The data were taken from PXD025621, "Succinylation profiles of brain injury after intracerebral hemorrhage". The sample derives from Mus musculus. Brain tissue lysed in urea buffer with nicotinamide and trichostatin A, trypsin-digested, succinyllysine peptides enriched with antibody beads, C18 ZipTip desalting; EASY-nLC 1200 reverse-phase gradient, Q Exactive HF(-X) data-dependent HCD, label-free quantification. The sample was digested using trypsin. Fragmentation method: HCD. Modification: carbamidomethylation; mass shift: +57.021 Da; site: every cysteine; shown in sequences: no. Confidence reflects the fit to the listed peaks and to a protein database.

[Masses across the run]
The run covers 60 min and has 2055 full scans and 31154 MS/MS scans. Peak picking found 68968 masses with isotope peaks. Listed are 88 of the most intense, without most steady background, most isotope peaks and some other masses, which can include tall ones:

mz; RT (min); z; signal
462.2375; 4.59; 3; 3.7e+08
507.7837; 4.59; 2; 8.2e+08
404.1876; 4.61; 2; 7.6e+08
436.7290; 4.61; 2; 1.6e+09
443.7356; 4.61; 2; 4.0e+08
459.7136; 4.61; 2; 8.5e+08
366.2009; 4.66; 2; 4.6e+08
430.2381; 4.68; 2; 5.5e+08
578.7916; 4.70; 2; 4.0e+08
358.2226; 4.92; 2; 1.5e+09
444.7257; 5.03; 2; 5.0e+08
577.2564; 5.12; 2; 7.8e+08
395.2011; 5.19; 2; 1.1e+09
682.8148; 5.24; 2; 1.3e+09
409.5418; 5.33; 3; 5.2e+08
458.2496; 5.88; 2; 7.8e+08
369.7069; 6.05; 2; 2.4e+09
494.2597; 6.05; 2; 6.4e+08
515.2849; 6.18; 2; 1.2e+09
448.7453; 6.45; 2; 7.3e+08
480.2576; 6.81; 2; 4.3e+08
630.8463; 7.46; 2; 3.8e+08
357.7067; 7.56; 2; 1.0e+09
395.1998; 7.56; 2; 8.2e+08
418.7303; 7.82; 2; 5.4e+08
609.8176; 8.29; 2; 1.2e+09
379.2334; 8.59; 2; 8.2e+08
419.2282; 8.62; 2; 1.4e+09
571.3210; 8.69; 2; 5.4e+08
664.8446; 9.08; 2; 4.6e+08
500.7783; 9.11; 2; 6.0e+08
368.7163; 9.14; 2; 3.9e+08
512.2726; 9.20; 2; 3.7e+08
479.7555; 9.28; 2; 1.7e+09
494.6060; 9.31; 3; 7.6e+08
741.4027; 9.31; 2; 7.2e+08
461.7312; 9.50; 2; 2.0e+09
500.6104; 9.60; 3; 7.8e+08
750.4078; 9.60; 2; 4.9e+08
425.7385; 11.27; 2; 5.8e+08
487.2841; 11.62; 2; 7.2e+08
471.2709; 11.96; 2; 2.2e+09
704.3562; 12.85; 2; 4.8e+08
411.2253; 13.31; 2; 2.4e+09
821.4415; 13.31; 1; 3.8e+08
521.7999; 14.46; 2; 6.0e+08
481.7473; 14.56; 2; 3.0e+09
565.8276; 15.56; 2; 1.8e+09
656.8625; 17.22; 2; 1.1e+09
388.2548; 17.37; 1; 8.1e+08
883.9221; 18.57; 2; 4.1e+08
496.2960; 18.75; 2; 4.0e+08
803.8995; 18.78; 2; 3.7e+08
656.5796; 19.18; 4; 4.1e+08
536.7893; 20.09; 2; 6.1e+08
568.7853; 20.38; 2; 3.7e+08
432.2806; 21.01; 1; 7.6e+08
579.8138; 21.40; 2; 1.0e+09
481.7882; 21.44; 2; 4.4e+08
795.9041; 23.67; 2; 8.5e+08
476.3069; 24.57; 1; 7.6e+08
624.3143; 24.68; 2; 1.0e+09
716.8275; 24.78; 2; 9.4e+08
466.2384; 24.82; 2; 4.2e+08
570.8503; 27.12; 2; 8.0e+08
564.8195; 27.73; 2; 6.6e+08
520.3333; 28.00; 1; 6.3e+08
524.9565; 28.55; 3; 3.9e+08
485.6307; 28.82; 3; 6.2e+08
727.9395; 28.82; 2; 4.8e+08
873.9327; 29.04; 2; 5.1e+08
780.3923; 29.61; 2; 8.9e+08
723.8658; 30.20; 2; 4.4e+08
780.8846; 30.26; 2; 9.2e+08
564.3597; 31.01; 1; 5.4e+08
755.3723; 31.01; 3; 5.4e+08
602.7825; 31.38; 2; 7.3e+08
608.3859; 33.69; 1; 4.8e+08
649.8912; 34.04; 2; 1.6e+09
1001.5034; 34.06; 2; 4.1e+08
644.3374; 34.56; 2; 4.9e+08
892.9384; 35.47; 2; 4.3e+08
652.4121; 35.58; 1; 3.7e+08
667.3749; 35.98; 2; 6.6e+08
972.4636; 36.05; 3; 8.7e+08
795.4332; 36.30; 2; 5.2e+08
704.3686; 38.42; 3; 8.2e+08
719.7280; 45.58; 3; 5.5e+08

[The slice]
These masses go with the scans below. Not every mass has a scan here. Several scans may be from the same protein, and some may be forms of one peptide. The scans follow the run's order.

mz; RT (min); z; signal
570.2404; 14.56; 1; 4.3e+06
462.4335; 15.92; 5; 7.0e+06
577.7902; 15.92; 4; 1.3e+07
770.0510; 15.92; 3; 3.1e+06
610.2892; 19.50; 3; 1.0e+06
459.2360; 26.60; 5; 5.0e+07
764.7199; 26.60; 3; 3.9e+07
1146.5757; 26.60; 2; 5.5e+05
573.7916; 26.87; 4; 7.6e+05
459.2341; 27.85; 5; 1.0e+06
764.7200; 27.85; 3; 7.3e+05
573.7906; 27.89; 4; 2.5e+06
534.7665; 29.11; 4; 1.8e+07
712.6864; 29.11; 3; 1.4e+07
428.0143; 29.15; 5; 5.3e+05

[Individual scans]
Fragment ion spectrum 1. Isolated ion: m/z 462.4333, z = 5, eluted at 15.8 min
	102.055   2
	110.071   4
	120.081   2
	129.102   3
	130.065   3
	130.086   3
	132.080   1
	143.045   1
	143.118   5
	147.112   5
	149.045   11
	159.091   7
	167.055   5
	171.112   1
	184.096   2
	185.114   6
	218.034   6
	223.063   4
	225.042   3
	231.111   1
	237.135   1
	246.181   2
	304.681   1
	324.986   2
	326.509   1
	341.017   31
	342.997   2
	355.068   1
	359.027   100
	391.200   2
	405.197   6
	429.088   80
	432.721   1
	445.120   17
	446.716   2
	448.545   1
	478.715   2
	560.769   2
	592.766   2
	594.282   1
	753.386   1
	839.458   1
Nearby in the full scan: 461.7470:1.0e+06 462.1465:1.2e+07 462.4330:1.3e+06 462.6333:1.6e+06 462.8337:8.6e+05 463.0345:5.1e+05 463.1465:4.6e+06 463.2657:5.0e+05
Candidate: RKEEEHM[Oxidation]IDWVEK[Succinyl]HVVK
How sure: 0.90
Marked peaks:
mz,ion
102.055,imm E
110.071,imm H
129.102,y1-H2O
130.086,y1-NH3
147.112,y1
159.091,imm W
246.181,y2
405.197,b6++
478.715,b7++
592.766,b9++
839.458,y6

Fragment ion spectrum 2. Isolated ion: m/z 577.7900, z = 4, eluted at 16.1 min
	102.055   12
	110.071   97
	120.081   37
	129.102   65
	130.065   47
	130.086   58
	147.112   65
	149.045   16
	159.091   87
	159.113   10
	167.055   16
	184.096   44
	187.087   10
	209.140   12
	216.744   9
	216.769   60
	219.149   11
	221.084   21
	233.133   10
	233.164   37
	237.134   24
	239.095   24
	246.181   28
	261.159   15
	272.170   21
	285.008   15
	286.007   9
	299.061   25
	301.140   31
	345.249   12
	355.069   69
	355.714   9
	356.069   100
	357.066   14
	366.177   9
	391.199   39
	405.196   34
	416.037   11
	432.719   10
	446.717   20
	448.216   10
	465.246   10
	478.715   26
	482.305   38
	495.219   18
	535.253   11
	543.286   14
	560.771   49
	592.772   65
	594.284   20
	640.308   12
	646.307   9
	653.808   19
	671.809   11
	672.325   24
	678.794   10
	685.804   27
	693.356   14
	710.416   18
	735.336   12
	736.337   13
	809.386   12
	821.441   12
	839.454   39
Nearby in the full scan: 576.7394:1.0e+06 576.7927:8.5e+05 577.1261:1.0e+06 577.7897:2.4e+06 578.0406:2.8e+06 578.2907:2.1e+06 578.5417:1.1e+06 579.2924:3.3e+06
The same neutral mass as scan 1, in a different charge state and at about the same time. Recurring here: that scan's b6++, b7++, b9++, y1, y2 and y6.
Candidate: RKEEEHM[Oxidation]IDWVEK[Succinyl]HVVK
How sure: 0.99
Marked peaks:
mz,ion
102.055,imm E
110.071,imm H
129.102,y1-H2O
130.086,y1-NH3
147.112,y1
159.091,imm W
246.181,y2
345.249,y3
355.714,y5++
405.196,b6++
465.246,internal-K[Succinyl]HV
478.715,b7++
482.305,y4
495.219,internal-EK[Succinyl]H
535.253,b8++
543.286,b4
592.772,b9++
594.284,internal-VEK[Succinyl]H
672.325,b5
685.804,b10++
710.416,y5
735.336,b11++
809.386,b6
821.441,y6-H2O
839.454,y6

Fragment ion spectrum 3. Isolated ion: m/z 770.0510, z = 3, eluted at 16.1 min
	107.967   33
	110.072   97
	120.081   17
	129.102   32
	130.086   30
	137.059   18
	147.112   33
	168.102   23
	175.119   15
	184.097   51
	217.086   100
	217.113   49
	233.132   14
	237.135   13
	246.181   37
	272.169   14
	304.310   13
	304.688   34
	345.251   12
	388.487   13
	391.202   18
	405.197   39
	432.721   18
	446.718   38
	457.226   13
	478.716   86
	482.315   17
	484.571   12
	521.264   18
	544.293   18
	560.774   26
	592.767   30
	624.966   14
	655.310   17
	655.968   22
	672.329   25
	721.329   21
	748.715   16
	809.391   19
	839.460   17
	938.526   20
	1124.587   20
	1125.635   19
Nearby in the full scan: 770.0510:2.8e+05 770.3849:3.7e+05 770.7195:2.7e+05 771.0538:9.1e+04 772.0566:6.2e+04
Same neutral mass as scan 2, in a different charge state and at about the same time. Shared peaks include scan 2's b6++, b7++, b9++, y1, y2, y3, y4 and y6.
Candidate: RKEEEHM[Oxidation]IDWVEK[Succinyl]HVVK
How sure: 0.99
Marked peaks:
mz,ion
110.072,imm H
129.102,y1-H2O
130.086,y1-NH3
147.112,y1
237.135,internal-HV
246.181,y2
345.251,y3
405.197,b6++
457.226,internal-VEK[Succinyl]
478.716,b7++
482.315,y4
592.767,b9++
655.310,b5-NH3
672.329,b5
748.715,prec-CH4SO+++
809.391,b6
839.460,y6
938.526,y7

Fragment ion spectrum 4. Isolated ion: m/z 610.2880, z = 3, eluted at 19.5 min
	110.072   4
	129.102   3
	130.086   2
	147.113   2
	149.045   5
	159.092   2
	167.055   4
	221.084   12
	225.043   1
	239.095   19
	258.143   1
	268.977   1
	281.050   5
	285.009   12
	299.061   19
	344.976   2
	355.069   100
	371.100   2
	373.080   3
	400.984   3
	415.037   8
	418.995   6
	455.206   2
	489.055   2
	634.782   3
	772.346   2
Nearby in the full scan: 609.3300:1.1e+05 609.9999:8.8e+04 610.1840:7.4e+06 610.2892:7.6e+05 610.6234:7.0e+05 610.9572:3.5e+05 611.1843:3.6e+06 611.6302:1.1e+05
Candidate: RK[Succinyl]EEEHMIDWVEK
How sure: 0.90
Marked peaks:
mz,ion
110.072,imm H
129.102,y1-H2O
130.086,y1-NH3
147.113,y1
159.092,imm W
258.143,y2-H2O
455.206,b6++
634.782,b9++
772.346,b5

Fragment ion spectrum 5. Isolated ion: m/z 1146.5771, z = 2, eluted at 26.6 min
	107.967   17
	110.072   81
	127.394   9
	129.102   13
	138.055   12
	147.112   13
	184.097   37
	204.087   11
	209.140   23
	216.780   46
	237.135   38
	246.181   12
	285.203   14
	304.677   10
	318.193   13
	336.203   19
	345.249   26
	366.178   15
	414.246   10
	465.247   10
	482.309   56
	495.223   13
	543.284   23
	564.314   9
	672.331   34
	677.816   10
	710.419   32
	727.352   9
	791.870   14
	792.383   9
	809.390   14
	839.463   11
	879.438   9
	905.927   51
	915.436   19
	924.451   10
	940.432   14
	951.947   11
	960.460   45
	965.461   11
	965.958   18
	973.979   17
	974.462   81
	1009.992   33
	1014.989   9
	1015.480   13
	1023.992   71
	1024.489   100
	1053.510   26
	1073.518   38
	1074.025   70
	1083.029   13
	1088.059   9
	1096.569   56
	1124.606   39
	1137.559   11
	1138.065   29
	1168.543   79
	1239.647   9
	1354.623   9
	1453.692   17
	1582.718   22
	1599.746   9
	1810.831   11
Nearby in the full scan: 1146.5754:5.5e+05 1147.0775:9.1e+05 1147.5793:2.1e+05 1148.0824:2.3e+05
Against scan 1, the neutral mass is about 15.99 Da lighter. The peaks in common include that scan's y1, y2 and y6.
Candidate: RKEEEHMIDWVEK[Succinyl]HVVK
How sure: 0.99
Marked peaks:
mz,ion
110.072,imm H
129.102,y1-H2O
147.112,y1
209.140,internal-HV-CO
237.135,internal-HV
246.181,y2
285.203,b2
336.203,internal-HVV
345.249,y3
366.178,internal-K[Succinyl]H
414.246,b3
465.247,internal-K[Succinyl]HV
482.309,y4
495.223,internal-EK[Succinyl]H
543.284,b4
564.314,internal-K[Succinyl]HVV
672.331,b5
677.816,b10++
710.419,y5
727.352,b11++
791.870,b12++
809.390,b6
839.463,y6
905.927,b13++
940.432,b7
965.461,b14-H2O++
965.958,b14-H2O++ iso1
974.462,b14++
1014.989,b15-H2O++
1015.480,b15-NH3++
1023.992,b15++
1024.489,b15++ iso1
1053.510,b8
1073.518,b16++
1074.025,b16++ iso1
1124.606,y8
1137.559,prec-H2O++
1138.065,prec-NH3++
1168.543,b9
1239.647,y9
1354.623,b10
1453.692,b11
1582.718,b12
1810.831,b13

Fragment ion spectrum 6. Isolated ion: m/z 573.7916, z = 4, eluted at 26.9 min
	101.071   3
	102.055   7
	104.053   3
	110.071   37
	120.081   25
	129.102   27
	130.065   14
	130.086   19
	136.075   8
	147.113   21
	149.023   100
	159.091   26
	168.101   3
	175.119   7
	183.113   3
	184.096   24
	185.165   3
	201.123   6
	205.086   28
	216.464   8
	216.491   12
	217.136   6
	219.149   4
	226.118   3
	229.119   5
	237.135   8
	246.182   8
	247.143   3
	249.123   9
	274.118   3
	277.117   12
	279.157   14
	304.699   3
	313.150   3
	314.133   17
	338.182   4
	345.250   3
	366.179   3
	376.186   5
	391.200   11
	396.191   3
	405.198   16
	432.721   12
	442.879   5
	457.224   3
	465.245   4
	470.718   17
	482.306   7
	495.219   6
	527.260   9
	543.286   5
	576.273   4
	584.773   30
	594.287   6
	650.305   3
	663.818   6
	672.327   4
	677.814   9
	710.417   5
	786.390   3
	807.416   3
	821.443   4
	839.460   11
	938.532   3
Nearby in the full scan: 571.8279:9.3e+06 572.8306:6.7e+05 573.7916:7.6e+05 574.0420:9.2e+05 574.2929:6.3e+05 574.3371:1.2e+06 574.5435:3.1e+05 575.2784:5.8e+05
The same neutral mass as scan 5, at another charge and at about the same time. Recurring here: scan 5's b5, b10++, y1, y2, y3, y4, y5 and y6.
Candidate: RKEEEHMIDWVEK[Succinyl]HVVK
How sure: 0.99
Marked peaks:
mz,ion
102.055,imm E
104.053,imm M
110.071,imm H
129.102,y1-H2O
130.086,y1-NH3
147.113,y1
159.091,imm W
246.182,y2
345.250,y3
396.191,b6-H2O++
405.198,b6++
465.245,internal-K[Succinyl]HV
470.718,b7++
482.306,y4
495.219,internal-EK[Succinyl]H
527.260,b8++
543.286,b4
584.773,b9++
594.287,internal-VEK[Succinyl]H
672.327,b5
677.814,b10++
710.417,y5
821.443,y6-H2O
839.460,y6
938.532,y7

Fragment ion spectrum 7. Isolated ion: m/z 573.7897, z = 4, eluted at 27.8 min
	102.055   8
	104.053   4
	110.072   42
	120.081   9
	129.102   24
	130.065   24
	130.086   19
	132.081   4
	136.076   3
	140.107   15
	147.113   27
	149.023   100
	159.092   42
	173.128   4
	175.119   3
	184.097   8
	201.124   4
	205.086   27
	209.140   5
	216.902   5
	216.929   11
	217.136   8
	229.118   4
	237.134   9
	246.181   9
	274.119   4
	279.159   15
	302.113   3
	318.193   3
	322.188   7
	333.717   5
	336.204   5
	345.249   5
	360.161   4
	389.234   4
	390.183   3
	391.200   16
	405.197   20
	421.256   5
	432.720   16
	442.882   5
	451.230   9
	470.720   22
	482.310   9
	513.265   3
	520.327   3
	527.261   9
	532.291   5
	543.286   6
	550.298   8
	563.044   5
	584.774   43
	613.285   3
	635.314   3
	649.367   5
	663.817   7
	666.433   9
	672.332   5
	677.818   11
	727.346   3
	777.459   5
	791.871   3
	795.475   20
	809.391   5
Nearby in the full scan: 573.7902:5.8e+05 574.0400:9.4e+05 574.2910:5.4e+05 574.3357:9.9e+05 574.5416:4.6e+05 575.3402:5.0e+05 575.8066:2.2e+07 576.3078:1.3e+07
Same precursor as scan 6. Shared peaks include that scan's b7++, b8++, b9++, b10++, y1, y2, y3 and y4.
Candidate: RKEEEHMIDWVEK[Succinyl]HVVK
How sure: 0.99
Marked peaks:
mz,ion
102.055,imm E
104.053,imm M
110.072,imm H
129.102,y1-H2O
130.086,y1-NH3
147.113,y1
159.092,imm W
173.128,y3++
246.181,y2
336.204,internal-HVV
345.249,y3
360.161,internal-MID
390.183,b9+++
405.197,b6++
470.720,b7++
482.310,y4
527.261,b8++
543.286,b4
584.774,b9++
672.332,b5
677.818,b10++
727.346,b11++
791.871,b12++
809.391,b6

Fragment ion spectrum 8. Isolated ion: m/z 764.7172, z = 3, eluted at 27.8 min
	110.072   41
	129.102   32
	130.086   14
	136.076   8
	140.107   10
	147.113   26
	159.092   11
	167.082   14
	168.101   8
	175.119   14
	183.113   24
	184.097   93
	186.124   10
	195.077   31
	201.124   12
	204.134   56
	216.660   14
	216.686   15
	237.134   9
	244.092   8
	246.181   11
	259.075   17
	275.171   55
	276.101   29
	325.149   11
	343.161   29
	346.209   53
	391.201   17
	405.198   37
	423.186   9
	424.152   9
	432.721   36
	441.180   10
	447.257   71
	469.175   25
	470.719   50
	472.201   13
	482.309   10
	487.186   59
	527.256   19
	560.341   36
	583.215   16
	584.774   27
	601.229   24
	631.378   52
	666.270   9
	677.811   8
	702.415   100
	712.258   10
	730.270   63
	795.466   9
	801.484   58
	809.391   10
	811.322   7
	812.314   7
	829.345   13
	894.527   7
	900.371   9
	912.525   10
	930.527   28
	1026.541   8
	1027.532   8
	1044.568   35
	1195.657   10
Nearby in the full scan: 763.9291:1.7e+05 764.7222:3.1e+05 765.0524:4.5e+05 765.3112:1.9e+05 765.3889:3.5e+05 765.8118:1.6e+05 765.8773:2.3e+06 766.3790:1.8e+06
Same neutral mass as scan 7, in a different charge state and at about the same time. Recurring here: that scan's b6++, b7++, b8++, b9++, b10++, y1, y2 and y4.
Candidate: RKEEEHMIDWVEK[Succinyl]HVVK
How sure: 0.99
Marked peaks:
mz,ion
110.072,imm H
129.102,y1-H2O
130.086,y1-NH3
147.113,y1
159.092,imm W
246.181,y2
405.198,b6++
470.719,b7++
482.309,y4
527.256,b8++
584.774,b9++
677.811,b10++
809.391,b6

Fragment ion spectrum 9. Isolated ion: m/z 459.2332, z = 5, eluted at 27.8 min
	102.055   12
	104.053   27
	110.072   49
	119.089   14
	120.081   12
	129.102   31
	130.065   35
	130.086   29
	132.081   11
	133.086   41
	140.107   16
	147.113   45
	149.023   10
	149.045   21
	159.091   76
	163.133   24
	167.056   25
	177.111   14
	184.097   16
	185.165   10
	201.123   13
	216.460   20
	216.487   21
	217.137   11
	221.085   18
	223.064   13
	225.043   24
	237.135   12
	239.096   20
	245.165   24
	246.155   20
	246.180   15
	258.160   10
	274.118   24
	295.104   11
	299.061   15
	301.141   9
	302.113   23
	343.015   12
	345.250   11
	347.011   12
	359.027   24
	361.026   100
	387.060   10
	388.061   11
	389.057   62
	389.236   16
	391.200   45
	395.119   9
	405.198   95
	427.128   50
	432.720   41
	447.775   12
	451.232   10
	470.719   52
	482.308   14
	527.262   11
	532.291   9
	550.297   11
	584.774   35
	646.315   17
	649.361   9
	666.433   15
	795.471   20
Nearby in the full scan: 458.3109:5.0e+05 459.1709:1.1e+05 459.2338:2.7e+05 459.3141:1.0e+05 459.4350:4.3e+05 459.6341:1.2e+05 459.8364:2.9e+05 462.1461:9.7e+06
The same neutral mass as scan 7, at another charge and at about the same time. Recurring here: scan 7's b6++, b7++, b8++, b9++, y1, y2, y3 and y4.
Candidate: RKEEEHMIDWVEK[Succinyl]HVVK
How sure: 0.99
Marked peaks:
mz,ion
102.055,imm E
104.053,imm M
110.072,imm H
129.102,y1-H2O
130.086,y1-NH3
147.113,y1
159.091,imm W
246.180,y2
345.250,y3
405.198,b6++
470.719,b7++
482.308,y4
527.262,b8++
584.774,b9++

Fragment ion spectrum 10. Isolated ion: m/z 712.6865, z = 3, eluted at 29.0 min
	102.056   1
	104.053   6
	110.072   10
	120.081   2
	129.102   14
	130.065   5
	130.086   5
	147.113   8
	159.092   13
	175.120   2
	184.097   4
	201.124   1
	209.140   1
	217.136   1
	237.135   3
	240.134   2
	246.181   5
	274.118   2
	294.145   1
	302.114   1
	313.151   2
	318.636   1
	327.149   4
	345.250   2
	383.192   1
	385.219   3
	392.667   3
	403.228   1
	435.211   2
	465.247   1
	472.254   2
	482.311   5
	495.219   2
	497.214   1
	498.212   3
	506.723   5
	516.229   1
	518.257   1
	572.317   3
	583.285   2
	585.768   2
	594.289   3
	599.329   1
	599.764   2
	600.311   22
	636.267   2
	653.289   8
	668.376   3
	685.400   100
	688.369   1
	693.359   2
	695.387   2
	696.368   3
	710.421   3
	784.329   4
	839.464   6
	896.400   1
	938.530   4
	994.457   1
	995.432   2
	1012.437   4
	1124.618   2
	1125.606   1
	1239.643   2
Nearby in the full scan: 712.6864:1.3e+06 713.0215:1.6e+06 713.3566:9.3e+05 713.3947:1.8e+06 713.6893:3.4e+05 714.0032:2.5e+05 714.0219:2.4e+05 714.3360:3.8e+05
Against scan 9, this peptide measures about 156.09 Da lighter. Shared peaks include that scan's y1, y2, y3 and y4. Shifted by that mass, divided by the ion's charge: that scan's b6++ to 327.149 (b5++ here), b7++ to 392.667 (b6++ here), b9++ to 506.723 (b8++ here).
Candidate: KEEEHMIDWVEK[Succinyl]HVVK
How sure: 0.99
Marked peaks:
mz,ion
102.056,imm E
104.053,imm M
110.072,imm H
129.102,y1-H2O
130.086,y1-NH3
147.113,y1
159.092,imm W
240.134,b2-H2O
246.181,y2
318.636,b5-NH3++
327.149,b5++
345.250,y3
392.667,b6++
465.247,internal-K[Succinyl]HV
482.311,y4
495.219,internal-EK[Succinyl]H
497.214,internal-HMID
506.723,b8++
516.229,b4
594.289,internal-VEK[Succinyl]H
599.764,b9++
636.267,b5-NH3
653.289,b5
710.421,y5
784.329,b6
839.464,y6
896.400,b13++
938.530,y7
1012.437,b8
1124.618,y8
1239.643,y9

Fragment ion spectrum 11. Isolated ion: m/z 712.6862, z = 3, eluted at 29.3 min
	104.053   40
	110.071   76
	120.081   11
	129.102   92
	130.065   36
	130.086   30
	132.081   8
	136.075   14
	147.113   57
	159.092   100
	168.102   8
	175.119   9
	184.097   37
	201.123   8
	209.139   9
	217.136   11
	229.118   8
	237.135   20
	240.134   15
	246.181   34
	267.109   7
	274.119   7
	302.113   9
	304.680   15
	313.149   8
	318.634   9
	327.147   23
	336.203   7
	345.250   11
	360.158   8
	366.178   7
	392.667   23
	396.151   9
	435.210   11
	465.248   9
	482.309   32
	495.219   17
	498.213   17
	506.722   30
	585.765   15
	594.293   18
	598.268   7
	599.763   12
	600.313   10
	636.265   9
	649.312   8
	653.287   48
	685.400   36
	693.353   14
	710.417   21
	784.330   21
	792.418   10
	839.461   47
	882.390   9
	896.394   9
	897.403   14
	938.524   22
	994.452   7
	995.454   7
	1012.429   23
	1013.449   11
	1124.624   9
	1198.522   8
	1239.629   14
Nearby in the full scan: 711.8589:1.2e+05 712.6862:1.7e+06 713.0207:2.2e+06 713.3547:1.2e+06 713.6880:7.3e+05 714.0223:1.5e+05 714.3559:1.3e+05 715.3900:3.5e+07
Same precursor as scan 10 and at about the same time. Recurring here: that scan's y2, y3, y4, y5, y6, y7, y8 and y9.
Candidate: KEEEHMIDWVEK[Succinyl]HVVK
How sure: 0.99
Marked peaks:
mz,ion
104.053,imm M
110.071,imm H
129.102,y1-H2O
130.086,y1-NH3
147.113,y1
159.092,imm W
201.123,internal-ID-CO
209.139,internal-HV-CO
229.118,internal-ID
237.135,internal-HV
240.134,b2-H2O
246.181,y2
267.109,internal-EH
274.119,internal-DW-CO
302.113,internal-DW
318.634,b5-NH3++
327.147,b5++
336.203,internal-HVV
345.250,y3
360.158,internal-MID
366.178,internal-K[Succinyl]H
392.667,b6++
396.151,internal-EEH
465.248,internal-K[Succinyl]HV
482.309,y4
495.219,internal-EK[Succinyl]H
498.213,b4-H2O
506.722,b8++
599.763,b9++
636.265,b5-NH3
653.287,b5
710.417,y5
784.330,b6
839.461,y6
896.394,b13++
897.403,b7
938.524,y7
995.454,b15++
1012.429,b8
1124.624,y8
1198.522,b9
1239.629,y9

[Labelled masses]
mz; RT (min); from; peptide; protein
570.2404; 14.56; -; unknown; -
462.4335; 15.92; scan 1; RKEEEHM[Oxidation]IDWVEK[Succinyl]HVVK; Atp5pb
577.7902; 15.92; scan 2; RKEEEHM[Oxidation]IDWVEK[Succinyl]HVVK; Atp5pb
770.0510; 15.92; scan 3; RKEEEHM[Oxidation]IDWVEK[Succinyl]HVVK; Atp5pb
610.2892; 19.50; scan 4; RK[Succinyl]EEEHMIDWVEK; Atp5pb
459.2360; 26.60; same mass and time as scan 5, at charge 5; RKEEEHMIDWVEK[Succinyl]HVVK; Atp5pb
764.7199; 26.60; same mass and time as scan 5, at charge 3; RKEEEHMIDWVEK[Succinyl]HVVK; Atp5pb
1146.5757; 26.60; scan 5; RKEEEHMIDWVEK[Succinyl]HVVK; Atp5pb
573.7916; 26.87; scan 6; RKEEEHMIDWVEK[Succinyl]HVVK; Atp5pb
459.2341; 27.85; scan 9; RKEEEHMIDWVEK[Succinyl]HVVK; Atp5pb
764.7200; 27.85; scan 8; RKEEEHMIDWVEK[Succinyl]HVVK; Atp5pb
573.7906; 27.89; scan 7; RKEEEHMIDWVEK[Succinyl]HVVK; Atp5pb
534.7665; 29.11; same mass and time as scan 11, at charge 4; KEEEHMIDWVEK[Succinyl]HVVK; Atp5pb
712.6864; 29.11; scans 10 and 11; KEEEHMIDWVEK[Succinyl]HVVK; Atp5pb
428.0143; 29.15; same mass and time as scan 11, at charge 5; KEEEHMIDWVEK[Succinyl]HVVK; Atp5pb

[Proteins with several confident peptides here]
- Scans 1, 2, 3, 4, 5, 6, 7, 8, 9, 10 and 11: 3 peptides of ATP synthase peripheral stalk subunit b, mitochondrial (Atp5pb, Q9CQQ7). These scans cover residues 209-225 of its 256 residues.